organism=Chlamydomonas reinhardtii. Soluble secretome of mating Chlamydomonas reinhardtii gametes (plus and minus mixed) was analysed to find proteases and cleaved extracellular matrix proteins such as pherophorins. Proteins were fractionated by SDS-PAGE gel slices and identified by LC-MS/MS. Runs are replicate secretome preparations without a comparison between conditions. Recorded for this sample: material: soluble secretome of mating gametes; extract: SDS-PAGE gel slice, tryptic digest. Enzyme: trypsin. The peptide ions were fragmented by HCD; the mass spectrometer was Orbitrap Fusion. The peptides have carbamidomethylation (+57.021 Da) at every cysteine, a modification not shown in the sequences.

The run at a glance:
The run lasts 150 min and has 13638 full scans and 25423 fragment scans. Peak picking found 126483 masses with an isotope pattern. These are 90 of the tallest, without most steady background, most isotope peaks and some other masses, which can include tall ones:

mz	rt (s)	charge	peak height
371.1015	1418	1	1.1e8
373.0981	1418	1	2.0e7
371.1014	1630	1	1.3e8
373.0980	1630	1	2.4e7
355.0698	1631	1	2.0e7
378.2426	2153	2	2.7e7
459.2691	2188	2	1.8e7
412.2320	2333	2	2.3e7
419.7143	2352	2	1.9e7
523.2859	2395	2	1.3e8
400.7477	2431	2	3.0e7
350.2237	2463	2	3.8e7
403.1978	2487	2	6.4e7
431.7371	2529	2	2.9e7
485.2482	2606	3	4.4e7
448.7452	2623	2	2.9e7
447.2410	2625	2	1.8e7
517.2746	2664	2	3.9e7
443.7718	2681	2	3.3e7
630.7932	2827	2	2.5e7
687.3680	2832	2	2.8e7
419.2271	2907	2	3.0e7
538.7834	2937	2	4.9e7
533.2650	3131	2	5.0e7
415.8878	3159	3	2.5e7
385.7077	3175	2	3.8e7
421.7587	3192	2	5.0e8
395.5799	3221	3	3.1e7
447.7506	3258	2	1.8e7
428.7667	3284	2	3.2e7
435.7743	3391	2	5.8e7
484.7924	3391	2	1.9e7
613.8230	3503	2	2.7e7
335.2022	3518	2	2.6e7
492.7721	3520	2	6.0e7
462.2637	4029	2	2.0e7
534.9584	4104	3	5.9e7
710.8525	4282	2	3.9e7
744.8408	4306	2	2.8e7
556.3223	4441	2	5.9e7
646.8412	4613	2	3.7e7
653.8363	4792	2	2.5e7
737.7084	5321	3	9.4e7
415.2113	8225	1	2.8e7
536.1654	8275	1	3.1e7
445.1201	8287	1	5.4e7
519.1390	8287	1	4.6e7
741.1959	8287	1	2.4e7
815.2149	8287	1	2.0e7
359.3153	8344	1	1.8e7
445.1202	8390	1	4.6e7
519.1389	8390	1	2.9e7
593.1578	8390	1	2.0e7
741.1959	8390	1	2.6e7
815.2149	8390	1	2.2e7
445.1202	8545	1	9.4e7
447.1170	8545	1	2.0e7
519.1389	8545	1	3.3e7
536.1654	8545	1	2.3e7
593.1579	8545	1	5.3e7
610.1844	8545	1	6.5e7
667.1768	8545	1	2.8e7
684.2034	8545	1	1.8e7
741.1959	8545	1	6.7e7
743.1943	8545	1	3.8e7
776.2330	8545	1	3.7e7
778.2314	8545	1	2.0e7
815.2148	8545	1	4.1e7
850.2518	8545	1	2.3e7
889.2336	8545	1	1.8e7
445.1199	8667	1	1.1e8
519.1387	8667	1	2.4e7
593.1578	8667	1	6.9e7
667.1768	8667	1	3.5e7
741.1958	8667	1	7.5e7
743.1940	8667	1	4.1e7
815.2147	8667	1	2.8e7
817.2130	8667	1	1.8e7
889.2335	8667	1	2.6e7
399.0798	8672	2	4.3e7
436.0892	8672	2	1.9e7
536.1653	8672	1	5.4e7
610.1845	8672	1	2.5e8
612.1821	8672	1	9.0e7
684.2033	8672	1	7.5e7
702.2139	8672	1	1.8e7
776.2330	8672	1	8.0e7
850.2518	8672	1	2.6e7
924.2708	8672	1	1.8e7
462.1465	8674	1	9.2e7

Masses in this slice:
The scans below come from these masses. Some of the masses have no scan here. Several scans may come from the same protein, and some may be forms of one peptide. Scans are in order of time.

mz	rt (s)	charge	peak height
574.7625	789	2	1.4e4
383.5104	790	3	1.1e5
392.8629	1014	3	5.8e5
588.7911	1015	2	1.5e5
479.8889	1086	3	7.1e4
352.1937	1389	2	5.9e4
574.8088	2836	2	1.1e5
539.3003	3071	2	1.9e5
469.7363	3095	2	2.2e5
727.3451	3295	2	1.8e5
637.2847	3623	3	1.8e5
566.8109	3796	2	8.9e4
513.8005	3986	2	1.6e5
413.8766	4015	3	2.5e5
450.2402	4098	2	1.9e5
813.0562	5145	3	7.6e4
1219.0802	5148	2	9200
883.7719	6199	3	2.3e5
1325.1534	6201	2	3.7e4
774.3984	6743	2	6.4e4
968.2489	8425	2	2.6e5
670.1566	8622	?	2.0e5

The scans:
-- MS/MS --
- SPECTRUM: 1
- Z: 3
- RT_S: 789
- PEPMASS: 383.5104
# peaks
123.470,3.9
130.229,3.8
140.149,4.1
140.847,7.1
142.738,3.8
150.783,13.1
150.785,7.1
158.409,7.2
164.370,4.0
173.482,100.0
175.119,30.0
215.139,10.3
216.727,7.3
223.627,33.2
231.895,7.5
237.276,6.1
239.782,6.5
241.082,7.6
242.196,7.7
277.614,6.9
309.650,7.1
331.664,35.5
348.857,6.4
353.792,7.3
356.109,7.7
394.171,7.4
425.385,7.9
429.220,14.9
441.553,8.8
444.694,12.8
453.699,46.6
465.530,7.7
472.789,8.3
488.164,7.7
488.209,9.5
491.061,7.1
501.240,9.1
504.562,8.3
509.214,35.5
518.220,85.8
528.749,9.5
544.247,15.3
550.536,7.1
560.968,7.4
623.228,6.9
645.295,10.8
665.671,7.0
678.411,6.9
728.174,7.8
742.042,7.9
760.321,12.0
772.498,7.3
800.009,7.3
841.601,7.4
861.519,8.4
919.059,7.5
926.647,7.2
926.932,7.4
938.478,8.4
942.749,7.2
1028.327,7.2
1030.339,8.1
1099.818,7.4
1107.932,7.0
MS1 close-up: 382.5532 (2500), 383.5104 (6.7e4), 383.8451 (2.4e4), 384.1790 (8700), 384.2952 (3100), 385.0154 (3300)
What each peak is:
ion	m/z
y1	175.119
a2	215.139
y3^2	223.627
y5^2	331.664
y3-17	429.220
y7-18^2	444.694
y7^2	453.699
int(DTDR)	488.209
y8-18^2	509.214
y8^2	518.220
y4-17	544.247
y5-17	645.295
y6-17	760.321
Peptide call: IEEDTDRDR, 90%
Protein: ATP-dependent Clp protease proteolytic subunit (CHLRE_12g500950v5, A8IJ60)

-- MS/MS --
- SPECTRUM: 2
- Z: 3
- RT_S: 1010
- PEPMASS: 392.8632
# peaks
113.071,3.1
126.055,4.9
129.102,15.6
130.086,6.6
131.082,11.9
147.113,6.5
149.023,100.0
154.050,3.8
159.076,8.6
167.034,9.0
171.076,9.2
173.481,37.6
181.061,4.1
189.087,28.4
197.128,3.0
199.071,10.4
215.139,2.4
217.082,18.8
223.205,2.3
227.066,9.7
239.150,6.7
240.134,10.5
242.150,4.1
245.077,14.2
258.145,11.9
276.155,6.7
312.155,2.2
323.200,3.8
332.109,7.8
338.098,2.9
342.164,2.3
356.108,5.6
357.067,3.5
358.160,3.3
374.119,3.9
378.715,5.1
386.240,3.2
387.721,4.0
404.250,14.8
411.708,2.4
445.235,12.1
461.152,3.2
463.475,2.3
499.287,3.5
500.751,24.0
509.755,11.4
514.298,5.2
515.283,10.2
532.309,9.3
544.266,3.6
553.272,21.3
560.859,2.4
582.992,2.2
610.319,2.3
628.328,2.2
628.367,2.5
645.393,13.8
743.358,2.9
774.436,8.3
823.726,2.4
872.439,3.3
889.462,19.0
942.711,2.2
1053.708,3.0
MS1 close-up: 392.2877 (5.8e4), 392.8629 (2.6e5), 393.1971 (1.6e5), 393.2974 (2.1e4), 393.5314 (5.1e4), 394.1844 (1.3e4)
What each peak is:
ion	m/z
y1-18	129.102
y1-17	130.086
a2	131.082
y1	147.113
b2	159.076
y2-18	258.145
y2	276.155
y5^2	323.200
int(SED)	332.109
int(EDE-18)	356.108
int(DEL)	358.160
int(EDE)	374.119
y6-18^2	378.715
y3-18	386.240
y6^2	387.721
y3	404.250
y7^2	445.235
int(SEDE)	461.152
int(ELQK)	499.287
y8-18^2	500.751
y8^2	509.755
y4-18	514.298
y4-17	515.283
y4	532.309
y9-18^2	544.266
y9^2	553.272
y5-17	628.367
y5	645.393
y6	774.436
y7-17	872.439
y7	889.462
Peptide call: ASEDELQKEK, 99%
Protein: malate dehydrogenase (NADP(+)) (NADP-mdh, Q9FNS5)

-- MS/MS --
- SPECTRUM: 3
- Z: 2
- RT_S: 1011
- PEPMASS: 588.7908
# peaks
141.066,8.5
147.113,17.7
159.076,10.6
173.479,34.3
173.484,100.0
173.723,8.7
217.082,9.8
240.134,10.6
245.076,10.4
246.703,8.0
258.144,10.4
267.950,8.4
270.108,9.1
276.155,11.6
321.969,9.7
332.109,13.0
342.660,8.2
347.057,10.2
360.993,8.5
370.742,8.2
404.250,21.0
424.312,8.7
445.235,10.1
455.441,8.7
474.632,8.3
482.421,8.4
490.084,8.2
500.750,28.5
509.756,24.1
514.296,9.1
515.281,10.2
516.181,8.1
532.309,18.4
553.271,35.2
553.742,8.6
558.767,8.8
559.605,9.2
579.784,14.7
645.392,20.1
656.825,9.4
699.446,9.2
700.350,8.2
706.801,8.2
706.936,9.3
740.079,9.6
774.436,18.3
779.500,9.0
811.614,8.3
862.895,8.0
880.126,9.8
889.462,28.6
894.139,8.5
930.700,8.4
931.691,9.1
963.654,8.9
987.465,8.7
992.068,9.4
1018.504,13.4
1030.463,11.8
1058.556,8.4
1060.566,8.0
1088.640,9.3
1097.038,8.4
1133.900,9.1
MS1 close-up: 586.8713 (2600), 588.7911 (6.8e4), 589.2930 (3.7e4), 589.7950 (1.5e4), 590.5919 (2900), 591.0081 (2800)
The same neutral mass as scan 2, at another charge and at about the same time. The peaks in common include that scan's y3, y4, y5, y6, y7, y7^2, y8^2 and y9^2.
What each peak is:
ion	m/z
b2-18	141.066
y1	147.113
b2	159.076
y2-18	258.144
b3-18	270.108
y2	276.155
int(SED)	332.109
y3	404.250
y7^2	445.235
y8-18^2	500.750
y8^2	509.756
y4-18	514.296
y4-17	515.281
y4	532.309
y9^2	553.271
prec-18^2	579.784
y5	645.392
y6	774.436
y7	889.462
y8	1018.504
b9	1030.463
Peptide call: ASEDELQKEK, 99%
Protein: malate dehydrogenase (NADP(+)) (NADP-mdh, Q9FNS5)

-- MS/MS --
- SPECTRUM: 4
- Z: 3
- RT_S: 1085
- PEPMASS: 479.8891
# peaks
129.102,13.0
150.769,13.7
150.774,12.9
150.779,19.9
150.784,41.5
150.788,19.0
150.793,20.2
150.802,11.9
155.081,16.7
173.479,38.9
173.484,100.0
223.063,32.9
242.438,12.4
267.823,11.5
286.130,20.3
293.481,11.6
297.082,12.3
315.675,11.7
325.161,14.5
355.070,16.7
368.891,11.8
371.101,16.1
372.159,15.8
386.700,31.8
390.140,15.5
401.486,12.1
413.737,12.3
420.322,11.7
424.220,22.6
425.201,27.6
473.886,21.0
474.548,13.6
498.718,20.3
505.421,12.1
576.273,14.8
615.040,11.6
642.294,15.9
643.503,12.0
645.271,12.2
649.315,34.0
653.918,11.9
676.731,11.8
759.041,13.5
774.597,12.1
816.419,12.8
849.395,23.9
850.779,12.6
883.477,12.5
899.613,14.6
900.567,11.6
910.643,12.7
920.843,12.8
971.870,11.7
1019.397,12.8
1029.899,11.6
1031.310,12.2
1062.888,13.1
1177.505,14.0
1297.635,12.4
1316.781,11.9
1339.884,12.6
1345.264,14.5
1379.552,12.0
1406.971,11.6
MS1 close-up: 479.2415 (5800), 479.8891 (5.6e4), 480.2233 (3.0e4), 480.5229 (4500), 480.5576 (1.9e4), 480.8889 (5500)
What each peak is:
ion	m/z
y1-18	129.102
y6^2	325.161
b4-18	424.220
y8^2	425.201
prec-18^3	473.886
y9^2	498.718
b6-18	642.294
y6	649.315
y8	849.395
Peptide call: QAELM(ox)AESDDGKK, 90%
Protein: ATP-dependent Clp protease proteolytic subunit (CHLRE_12g500950v5, A8IJ60)

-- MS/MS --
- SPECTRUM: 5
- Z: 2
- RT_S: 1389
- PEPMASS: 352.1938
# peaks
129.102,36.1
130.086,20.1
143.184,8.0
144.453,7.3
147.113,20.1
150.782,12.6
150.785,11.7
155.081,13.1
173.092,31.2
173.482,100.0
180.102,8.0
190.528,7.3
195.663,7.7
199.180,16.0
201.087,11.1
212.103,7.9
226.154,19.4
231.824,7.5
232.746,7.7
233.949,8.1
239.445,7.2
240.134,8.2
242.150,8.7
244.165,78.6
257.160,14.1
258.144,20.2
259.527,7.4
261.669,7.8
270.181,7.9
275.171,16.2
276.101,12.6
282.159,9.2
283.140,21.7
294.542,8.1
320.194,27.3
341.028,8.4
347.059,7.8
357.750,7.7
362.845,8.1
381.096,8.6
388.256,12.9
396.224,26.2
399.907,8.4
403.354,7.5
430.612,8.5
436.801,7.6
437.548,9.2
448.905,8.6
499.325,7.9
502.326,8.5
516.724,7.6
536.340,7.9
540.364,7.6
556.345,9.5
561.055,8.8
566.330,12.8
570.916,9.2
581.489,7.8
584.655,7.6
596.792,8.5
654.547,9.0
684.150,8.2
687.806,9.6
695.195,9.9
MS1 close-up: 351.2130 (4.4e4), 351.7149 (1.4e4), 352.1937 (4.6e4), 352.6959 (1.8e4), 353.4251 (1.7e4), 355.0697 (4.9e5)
What each peak is:
ion	m/z
y1-18	129.102
y1-17	130.086
y1	147.113
b3-64	212.103
y2-18	226.154
y2	244.165
b3	276.101
b4-64	283.140
prec-64^2	320.194
b5-64	396.224
y5	499.325
y6	556.345
Peptide call: M(ox)GAAIPK, 99%
Protein: 2-C-methyl-D-erythritol 4-phosphate cytidylyltransferase, chloroplastic (CHLRE_16g679669v5, A8JAC5)

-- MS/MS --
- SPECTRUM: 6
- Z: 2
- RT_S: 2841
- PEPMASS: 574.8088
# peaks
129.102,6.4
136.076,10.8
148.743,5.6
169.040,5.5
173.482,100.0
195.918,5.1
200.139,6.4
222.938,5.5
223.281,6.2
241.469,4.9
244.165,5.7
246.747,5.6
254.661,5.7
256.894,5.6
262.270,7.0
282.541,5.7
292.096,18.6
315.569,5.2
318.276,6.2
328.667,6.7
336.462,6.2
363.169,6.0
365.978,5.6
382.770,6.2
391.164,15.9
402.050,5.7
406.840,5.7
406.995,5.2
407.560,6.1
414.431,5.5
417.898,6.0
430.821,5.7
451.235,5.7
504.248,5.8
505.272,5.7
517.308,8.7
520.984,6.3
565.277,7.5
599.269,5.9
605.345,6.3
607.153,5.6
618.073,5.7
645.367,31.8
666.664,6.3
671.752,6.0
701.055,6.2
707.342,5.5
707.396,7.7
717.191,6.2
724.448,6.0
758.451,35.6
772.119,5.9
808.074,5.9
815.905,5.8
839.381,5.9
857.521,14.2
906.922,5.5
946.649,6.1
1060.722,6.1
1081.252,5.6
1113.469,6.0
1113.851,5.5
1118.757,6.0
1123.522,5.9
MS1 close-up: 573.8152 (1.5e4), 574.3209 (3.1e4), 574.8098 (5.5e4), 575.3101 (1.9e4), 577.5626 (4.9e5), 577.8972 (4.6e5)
What each peak is:
ion	m/z
b3	292.096
a4	363.169
b4	391.164
b5	504.248
y4	517.308
y5	645.367
y6	758.451
y7	857.521
Peptide call: SGM(ox)VIQTLQR, 90%
Protein: 2-C-methyl-D-erythritol 4-phosphate cytidylyltransferase, chloroplastic (CHLRE_16g679669v5, A8JAC5)

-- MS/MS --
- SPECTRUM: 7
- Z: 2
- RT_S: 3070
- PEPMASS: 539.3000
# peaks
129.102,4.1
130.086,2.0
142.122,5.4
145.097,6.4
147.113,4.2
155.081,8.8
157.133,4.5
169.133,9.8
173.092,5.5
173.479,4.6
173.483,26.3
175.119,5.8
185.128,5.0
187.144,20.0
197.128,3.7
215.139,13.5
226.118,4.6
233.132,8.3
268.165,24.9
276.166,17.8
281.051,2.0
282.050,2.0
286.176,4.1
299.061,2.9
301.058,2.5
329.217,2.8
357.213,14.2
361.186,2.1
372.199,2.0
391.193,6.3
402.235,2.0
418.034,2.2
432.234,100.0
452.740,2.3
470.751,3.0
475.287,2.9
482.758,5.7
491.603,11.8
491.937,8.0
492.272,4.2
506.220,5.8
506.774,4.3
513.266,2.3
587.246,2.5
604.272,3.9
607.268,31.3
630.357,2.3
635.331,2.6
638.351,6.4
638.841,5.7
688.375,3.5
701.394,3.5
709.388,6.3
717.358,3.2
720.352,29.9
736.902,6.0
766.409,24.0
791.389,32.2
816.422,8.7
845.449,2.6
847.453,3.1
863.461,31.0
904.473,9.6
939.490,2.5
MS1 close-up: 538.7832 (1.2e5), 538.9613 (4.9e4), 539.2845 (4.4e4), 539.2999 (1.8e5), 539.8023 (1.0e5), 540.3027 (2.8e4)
What each peak is:
ion	m/z
y1-18	129.102
y1-17	130.086
y1	147.113
a2	187.144
b2-18	197.128
b2	215.139
int(PGA)	226.118
y3-17	357.213
y8^2	432.234
y4	475.287
y9^2	482.758
int(PGAYTN)	604.272
y5	638.351
y6	709.388
y7	766.409
y8-18	845.449
y8	863.461
Peptide call: ITPGAYTNIK, 99%
Protein: 2-C-methyl-D-erythritol 4-phosphate cytidylyltransferase, chloroplastic (CHLRE_16g679669v5, A8JAC5)

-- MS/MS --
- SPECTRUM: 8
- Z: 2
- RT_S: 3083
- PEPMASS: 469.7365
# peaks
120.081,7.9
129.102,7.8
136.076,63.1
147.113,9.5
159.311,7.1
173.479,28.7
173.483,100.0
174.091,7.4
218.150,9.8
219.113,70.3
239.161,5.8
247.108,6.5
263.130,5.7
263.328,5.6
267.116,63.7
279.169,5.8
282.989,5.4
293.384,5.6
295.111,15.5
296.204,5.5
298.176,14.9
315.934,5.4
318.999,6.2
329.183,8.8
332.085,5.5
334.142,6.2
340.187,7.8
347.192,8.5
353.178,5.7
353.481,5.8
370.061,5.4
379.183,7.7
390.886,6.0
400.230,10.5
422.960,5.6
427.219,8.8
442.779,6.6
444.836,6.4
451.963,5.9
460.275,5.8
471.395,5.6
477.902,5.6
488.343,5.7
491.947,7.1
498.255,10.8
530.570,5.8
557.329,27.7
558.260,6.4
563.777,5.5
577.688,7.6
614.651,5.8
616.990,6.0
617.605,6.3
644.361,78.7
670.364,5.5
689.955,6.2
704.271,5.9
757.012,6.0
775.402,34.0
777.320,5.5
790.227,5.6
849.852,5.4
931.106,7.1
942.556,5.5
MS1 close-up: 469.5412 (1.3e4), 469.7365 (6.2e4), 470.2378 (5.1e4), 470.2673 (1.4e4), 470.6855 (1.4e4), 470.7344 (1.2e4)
What each peak is:
ion	m/z
y1-18	129.102
immonium Y	136.076
y1	147.113
y2	218.150
a2	267.116
y5^2	279.169
b2	295.111
int(SPL)	298.176
y3-18	329.183
int(PLE)	340.187
y3	347.192
int(SPLE)	427.219
y4	460.275
y5	557.329
y6	644.361
y7	775.402
Peptide call: YMSPLEAK, 99%
Protein: ATP-dependent Clp protease proteolytic subunit (CHLRE_12g500950v5, A8IJ60)

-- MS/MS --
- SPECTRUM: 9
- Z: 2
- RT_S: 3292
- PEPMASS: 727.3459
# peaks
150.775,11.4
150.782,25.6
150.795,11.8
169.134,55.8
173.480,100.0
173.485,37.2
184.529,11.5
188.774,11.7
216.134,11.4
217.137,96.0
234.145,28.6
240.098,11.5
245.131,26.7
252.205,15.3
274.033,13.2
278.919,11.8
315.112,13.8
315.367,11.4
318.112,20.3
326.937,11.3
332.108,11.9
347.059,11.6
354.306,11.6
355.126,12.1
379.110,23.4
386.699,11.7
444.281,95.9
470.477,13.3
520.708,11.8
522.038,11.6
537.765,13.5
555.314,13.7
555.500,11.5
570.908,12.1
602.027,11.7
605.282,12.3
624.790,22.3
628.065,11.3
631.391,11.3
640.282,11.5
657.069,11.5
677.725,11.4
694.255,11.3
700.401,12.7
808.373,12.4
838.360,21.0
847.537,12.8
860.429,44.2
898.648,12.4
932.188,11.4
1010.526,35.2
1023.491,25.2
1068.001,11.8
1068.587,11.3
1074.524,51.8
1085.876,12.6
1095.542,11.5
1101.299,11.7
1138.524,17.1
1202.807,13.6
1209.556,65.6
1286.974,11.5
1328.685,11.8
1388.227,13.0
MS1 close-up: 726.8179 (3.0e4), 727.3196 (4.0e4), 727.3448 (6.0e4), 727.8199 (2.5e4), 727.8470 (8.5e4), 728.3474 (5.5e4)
What each peak is:
ion	m/z
y2-18	216.134
a2	217.137
y2	234.145
b2	245.131
int(MAD)	318.112
y4	444.281
y5-17	555.314
y10^2	605.282
y6	700.401
y7	860.429
y8	1023.491
y9	1138.524
y10	1209.556
Peptide call: IMADYCQQPLSK, 99%
Protein: ATP-dependent Clp protease proteolytic subunit (CHLRE_12g500950v5, A8IJ60)

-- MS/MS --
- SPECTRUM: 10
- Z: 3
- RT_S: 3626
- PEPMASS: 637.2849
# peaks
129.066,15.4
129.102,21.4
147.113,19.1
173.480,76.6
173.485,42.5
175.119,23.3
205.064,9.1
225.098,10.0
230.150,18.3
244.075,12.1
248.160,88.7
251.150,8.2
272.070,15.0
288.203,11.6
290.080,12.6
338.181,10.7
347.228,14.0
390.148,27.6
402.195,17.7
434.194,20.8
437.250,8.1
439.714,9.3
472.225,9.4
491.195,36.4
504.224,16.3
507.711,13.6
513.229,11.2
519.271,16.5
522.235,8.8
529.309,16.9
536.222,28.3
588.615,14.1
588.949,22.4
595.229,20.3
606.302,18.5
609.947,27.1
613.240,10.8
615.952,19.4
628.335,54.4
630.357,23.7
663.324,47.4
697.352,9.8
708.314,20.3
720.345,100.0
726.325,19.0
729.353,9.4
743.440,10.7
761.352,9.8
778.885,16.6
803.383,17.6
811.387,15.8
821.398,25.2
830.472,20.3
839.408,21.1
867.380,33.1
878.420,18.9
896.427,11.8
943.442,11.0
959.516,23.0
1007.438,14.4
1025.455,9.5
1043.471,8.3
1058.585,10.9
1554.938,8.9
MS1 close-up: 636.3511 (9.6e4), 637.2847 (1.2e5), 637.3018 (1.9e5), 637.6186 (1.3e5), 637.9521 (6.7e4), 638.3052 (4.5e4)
What each peak is:
ion	m/z
y1	175.119
int(GM(ox))	205.064
int(SH)	225.098
int(HL)	251.150
b2-18	272.070
y2	288.203
b2	290.080
int(SHL)	338.181
y8-64^2	402.195
y8^2	434.194
int(VSHL)	437.250
b8-18^2	439.714
y10-64^2	504.224
y9^2	507.711
b9-18^2	513.229
y4	519.271
b9^2	522.235
y10^2	536.222
b5-18	595.229
y5	606.302
b5	613.240
prec-64^3	615.952
y6	663.324
b6-18	708.314
y7	720.345
b6	726.325
y14-64^2	729.353
y14^2	761.352
y8-64	803.383
b7-18	821.398
b7	839.408
y8	867.380
b8-18	878.420
b8	896.427
y10-64	1007.438
b9-18	1025.455
b9	1043.471
Peptide call: ECVSHLIGM(ox)M(ox)GGSCALR, 99%
Protein: malate dehydrogenase (NADP(+)) (NADP-mdh, Q9FNS5)
Probable second peptide in the scan: QSVESITGPISR [z=2] - y5 529.309, y6 630.357, y7 743.440, y8 830.472, y9 959.516, y10 1058.585

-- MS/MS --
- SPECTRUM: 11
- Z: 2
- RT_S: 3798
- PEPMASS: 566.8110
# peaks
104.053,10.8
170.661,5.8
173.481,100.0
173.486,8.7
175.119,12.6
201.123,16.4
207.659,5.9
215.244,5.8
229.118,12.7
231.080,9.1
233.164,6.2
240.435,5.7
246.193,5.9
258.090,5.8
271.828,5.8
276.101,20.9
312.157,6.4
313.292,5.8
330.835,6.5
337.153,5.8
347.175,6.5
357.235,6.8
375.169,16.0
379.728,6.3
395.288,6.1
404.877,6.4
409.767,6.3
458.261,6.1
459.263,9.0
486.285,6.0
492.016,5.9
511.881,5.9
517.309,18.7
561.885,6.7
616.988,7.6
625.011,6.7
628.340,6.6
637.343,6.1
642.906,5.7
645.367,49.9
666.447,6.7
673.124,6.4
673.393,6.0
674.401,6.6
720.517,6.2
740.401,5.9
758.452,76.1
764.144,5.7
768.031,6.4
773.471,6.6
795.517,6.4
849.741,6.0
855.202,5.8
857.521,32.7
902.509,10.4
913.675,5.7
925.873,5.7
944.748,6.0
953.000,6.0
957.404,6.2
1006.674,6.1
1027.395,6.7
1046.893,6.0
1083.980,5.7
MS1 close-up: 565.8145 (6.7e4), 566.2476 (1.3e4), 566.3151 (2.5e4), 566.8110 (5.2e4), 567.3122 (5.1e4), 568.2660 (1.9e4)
Against scan 6, this peptide measures about 16.00 Da lighter. Shared peaks include scan 6's y4, y5, y6 and y7. Shifted by that mass: scan 6's b3 to 276.101, b4 to 375.169.
What each peak is:
ion	m/z
immonium M	104.053
y1	175.119
b3-18	258.090
b3	276.101
a4	347.175
b4	375.169
y6^2	379.728
y4	517.309
y5-17	628.340
y5	645.367
y6	758.452
y7	857.521
Peptide call: SGMVIQTLQR, 99%
Protein: 2-C-methyl-D-erythritol 4-phosphate cytidylyltransferase, chloroplastic (CHLRE_16g679669v5, A8JAC5)

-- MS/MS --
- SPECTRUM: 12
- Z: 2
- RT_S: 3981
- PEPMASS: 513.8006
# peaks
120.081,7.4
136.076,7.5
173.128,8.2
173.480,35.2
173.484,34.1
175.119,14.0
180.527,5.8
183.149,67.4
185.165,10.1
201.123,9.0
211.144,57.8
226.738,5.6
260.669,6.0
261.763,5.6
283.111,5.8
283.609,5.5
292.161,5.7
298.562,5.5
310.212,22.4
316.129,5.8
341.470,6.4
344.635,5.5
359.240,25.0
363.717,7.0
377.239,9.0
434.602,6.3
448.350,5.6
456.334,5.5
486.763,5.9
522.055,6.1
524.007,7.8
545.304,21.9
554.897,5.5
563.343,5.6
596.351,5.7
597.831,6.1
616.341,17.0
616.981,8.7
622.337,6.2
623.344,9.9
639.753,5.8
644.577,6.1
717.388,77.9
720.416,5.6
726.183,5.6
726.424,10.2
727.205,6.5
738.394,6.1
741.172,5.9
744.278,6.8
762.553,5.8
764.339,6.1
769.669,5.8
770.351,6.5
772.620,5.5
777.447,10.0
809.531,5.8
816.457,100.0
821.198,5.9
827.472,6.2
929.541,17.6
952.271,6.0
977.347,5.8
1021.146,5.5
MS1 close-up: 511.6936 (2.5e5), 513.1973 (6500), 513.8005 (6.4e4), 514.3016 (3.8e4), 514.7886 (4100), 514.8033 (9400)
What each peak is:
ion	m/z
int(VT-28)	173.128
y1	175.119
a2	183.149
int(VT)	201.123
b2	211.144
b3	310.212
y3	359.240
y5	545.304
y6	616.341
y7	717.388
y8	816.457
y9	929.541
Peptide call: PLVTAADALR, 99%
Protein: 2-C-methyl-D-erythritol 4-phosphate cytidylyltransferase, chloroplastic (CHLRE_16g679669v5, A8JAC5)

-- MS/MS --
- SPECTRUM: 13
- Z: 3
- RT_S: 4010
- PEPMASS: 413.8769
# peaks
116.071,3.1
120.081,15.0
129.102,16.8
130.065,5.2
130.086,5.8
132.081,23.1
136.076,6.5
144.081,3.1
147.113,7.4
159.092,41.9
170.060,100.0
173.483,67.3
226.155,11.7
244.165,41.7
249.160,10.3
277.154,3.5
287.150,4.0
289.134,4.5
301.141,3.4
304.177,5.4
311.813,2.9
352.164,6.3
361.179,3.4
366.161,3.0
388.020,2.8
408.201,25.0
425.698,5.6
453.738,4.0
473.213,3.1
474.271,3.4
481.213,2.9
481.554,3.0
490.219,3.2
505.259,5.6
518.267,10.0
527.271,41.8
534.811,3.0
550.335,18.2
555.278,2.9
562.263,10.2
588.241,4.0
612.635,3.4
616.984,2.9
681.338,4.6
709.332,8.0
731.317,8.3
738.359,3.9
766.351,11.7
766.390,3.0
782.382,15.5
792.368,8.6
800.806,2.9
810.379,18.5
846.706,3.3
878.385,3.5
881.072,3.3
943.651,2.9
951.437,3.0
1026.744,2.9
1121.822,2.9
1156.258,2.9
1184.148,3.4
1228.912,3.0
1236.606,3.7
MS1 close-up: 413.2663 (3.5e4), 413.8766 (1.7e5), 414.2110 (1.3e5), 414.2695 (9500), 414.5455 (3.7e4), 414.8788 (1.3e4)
What each peak is:
ion	m/z
immonium F	120.081
y1-18	129.102
y1-17	130.086
y1	147.113
immonium W	159.092
y2-18	226.155
y2	244.165
b5-17^2	366.161
prec-17^3	408.201
y7^2	453.738
y4-18	474.271
b7-17^2	490.219
y8-18^2	518.267
y8^2	527.271
int(FREE)	562.263
b5-17	731.317
b6-17	878.385
Peptide call: WFREEFTPK, 99%
Protein: malate dehydrogenase (NADP(+)) (NADP-mdh, Q9FNS5)

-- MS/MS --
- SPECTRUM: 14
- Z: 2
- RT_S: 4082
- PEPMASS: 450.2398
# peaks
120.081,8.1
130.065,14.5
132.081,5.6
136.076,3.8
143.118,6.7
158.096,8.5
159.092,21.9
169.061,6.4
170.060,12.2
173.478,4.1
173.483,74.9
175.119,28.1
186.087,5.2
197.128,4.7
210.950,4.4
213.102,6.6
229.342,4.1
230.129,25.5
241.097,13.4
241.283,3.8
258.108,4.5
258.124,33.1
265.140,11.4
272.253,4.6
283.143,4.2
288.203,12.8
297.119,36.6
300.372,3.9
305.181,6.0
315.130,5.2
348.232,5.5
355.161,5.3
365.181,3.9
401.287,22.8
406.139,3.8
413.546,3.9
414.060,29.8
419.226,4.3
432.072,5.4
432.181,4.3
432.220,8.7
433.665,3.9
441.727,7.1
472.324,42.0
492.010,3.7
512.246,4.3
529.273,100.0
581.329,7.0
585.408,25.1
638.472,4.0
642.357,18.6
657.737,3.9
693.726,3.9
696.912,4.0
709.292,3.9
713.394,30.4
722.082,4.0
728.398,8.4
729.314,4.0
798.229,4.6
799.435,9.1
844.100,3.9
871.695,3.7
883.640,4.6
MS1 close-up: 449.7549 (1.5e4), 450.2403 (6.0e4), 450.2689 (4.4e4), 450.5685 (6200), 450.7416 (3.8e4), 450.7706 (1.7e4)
What each peak is:
ion	m/z
immonium W	159.092
y1	175.119
a2	230.129
int(GAE)	258.108
b2	258.124
y5^2	265.140
int(PGAE)	355.161
y4	432.220
prec-17^2	441.727
y5-17	512.246
y5	529.273
y6	642.357
y7	713.394
Peptide call: WALPGAER, 99%
Protein: 2-C-methyl-D-erythritol 4-phosphate cytidylyltransferase, chloroplastic (CHLRE_16g679669v5, A8JAC5)
Probable second peptide in the scan: VAFYLASK [z=2] - y3 305.181, y5 581.329, y6 728.398, y7 799.435

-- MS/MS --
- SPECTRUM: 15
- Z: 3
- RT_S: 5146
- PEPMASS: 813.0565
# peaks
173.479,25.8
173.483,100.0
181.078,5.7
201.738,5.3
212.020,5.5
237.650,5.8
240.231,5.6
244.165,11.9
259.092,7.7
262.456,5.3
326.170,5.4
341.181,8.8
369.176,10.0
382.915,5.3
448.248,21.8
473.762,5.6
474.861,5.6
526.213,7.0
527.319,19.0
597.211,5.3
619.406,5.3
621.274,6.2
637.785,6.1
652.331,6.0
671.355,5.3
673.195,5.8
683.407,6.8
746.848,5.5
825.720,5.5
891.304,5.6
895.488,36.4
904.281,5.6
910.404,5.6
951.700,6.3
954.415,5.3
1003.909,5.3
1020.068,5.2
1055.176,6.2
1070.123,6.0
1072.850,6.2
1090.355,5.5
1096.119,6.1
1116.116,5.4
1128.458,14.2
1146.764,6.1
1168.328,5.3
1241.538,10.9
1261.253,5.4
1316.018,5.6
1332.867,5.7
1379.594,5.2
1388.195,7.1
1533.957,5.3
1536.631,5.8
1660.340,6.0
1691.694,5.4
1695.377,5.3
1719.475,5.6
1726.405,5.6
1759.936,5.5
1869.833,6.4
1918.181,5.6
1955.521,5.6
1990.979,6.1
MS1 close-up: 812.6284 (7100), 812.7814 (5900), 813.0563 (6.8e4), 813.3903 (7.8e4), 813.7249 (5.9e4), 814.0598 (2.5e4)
What each peak is:
ion	m/z
y2	244.165
int(GVPS)	341.181
int(PDGV)	369.176
y9^2	448.248
b5-18	526.213
y5	527.319
b11^2	621.274
y7	683.407
y9	895.488
b10	1128.458
b11	1241.538
Peptide call: (ac)-AEETANEHGFIETAPDGVPSVPK, 90%
Protein: RRM domain-containing protein (CHLRE_14g628100v5, A0A2K3CYH8)

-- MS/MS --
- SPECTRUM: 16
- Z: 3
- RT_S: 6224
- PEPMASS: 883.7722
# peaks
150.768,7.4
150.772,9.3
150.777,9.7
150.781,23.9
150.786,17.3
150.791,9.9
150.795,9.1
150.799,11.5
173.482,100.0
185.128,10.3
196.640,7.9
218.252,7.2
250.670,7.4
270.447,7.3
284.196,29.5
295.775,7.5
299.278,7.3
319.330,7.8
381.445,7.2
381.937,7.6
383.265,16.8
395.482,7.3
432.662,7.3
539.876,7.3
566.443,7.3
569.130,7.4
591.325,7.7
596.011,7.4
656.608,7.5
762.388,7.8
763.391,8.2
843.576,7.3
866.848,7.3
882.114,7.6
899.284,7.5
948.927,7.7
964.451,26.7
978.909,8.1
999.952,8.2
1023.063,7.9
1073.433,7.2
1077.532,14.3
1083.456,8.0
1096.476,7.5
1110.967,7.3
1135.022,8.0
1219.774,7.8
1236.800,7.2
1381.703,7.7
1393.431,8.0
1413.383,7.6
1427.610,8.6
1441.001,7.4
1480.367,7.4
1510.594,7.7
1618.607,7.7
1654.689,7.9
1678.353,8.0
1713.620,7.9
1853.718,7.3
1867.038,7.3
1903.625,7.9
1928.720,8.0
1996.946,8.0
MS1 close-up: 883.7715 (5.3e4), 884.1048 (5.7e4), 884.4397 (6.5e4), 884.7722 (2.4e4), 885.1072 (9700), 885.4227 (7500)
What each peak is:
ion	m/z
b2	185.128
b3	284.196
b4	383.265
y5	591.325
y7	762.388
y9	964.451
y10	1077.532
Peptide call: ALVVPTAPGDCFSTGVISDGNPYGVR, 90%
Protein: malate dehydrogenase (NADP(+)) (NADP-mdh, Q9FNS5)

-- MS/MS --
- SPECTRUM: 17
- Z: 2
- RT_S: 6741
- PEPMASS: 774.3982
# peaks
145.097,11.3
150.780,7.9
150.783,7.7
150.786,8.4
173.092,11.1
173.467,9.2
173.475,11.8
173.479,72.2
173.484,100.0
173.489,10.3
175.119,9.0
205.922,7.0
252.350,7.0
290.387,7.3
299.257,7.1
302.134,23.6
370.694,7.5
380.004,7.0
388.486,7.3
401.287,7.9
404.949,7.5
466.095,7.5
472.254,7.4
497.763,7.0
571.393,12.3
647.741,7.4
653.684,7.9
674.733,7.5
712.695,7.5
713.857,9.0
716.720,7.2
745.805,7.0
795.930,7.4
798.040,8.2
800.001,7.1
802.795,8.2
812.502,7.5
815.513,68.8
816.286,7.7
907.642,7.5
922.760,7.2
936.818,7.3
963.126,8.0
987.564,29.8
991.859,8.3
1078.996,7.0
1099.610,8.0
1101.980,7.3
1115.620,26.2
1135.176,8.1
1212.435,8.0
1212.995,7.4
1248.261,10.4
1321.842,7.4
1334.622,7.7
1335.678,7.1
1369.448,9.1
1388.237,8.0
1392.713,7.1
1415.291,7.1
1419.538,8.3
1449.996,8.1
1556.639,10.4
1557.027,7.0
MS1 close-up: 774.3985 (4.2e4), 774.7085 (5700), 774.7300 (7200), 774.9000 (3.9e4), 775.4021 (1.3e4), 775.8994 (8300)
What each peak is:
ion	m/z
a2	145.097
b2	173.092
y1	175.119
b3	302.134
y3	401.287
y5	571.393
y7	815.513
y9	987.564
y10	1115.620
Peptide call: TAEMQGDPFGLLLR, 99%
Protein: ATP-dependent Clp protease proteolytic subunit (CHLRE_12g500950v5, A8IJ60)

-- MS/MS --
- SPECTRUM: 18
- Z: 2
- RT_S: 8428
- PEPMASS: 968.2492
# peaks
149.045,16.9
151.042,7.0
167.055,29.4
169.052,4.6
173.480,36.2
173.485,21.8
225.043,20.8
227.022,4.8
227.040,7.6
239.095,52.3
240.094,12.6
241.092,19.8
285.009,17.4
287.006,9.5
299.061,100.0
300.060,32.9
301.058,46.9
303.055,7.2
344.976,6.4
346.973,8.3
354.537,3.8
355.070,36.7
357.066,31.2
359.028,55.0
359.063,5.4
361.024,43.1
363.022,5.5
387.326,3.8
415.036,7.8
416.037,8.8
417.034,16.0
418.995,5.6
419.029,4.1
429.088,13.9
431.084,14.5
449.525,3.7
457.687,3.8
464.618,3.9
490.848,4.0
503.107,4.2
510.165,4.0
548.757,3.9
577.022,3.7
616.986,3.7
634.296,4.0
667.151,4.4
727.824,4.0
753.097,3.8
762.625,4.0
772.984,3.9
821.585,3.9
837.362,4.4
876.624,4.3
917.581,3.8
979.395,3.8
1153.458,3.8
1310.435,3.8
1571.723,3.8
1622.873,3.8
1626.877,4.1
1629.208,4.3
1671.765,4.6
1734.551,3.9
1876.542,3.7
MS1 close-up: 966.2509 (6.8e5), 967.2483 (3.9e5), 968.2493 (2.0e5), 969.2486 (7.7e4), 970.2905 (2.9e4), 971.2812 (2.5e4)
What each peak is: nothing assigned
Peptide call: not identified

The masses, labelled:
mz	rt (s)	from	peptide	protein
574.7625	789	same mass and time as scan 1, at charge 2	IEEDTDRDR	ATP-dependent Clp protease proteolytic subunit (A8IJ60)
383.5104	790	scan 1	IEEDTDRDR	ATP-dependent Clp protease proteolytic subunit (A8IJ60)
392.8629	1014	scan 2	ASEDELQKEK	NADP-mdh
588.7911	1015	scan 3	ASEDELQKEK	NADP-mdh
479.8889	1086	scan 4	QAELM(ox)AESDDGKK	ATP-dependent Clp protease proteolytic subunit (A8IJ60)
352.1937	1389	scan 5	M(ox)GAAIPK	2-C-methyl-D-erythritol 4-phosphate cytidylyltransferase, chloroplastic (A8JAC5)
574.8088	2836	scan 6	SGM(ox)VIQTLQR	2-C-methyl-D-erythritol 4-phosphate cytidylyltransferase, chloroplastic (A8JAC5)
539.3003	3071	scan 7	ITPGAYTNIK	2-C-methyl-D-erythritol 4-phosphate cytidylyltransferase, chloroplastic (A8JAC5)
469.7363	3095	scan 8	YMSPLEAK	ATP-dependent Clp protease proteolytic subunit (A8IJ60)
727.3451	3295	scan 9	IMADYCQQPLSK	ATP-dependent Clp protease proteolytic subunit (A8IJ60)
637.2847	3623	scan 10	ECVSHLIGM(ox)M(ox)GGSCALR	NADP-mdh
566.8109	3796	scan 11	SGMVIQTLQR	2-C-methyl-D-erythritol 4-phosphate cytidylyltransferase, chloroplastic (A8JAC5)
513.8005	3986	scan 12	PLVTAADALR	2-C-methyl-D-erythritol 4-phosphate cytidylyltransferase, chloroplastic (A8JAC5)
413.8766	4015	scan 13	WFREEFTPK	NADP-mdh
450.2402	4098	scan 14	WALPGAER	2-C-methyl-D-erythritol 4-phosphate cytidylyltransferase, chloroplastic (A8JAC5)
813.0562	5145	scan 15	(ac)-AEETANEHGFIETAPDGVPSVPK	RRM domain-containing protein (A0A2K3CYH8)
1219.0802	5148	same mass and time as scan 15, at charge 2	(ac)-AEETANEHGFIETAPDGVPSVPK	RRM domain-containing protein (A0A2K3CYH8)
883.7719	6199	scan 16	ALVVPTAPGDCFSTGVISDGNPYGVR	NADP-mdh
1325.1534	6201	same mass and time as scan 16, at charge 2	ALVVPTAPGDCFSTGVISDGNPYGVR	NADP-mdh
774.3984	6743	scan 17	TAEMQGDPFGLLLR	ATP-dependent Clp protease proteolytic subunit (A8IJ60)
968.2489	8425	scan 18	unknown	-
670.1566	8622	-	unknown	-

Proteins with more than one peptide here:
- Scans 1, 4, 8, 9 and 17: 5 peptides of ATP-dependent Clp protease proteolytic subunit (CHLRE_12g500950v5, A8IJ60). These scans cover residues 59-72, 199-227 and 323-335 of its 345 residues.
- Scans 2, 3, 10, 13 and 16: 4 peptides of malate dehydrogenase (NADP(+)) (NADP-mdh, Q9FNS5). These scans cover residues 280-288, 318-343 and 378-404 of its 415 residues.
- Scans 5, 6, 7, 11, 12 and 14: 5 peptides of 2-C-methyl-D-erythritol 4-phosphate cytidylyltransferase, chloroplastic (CHLRE_16g679669v5, A8JAC5). These scans cover residues 98-104, 158-165, 191-200, 227-236 and 283-292 of its 319 residues.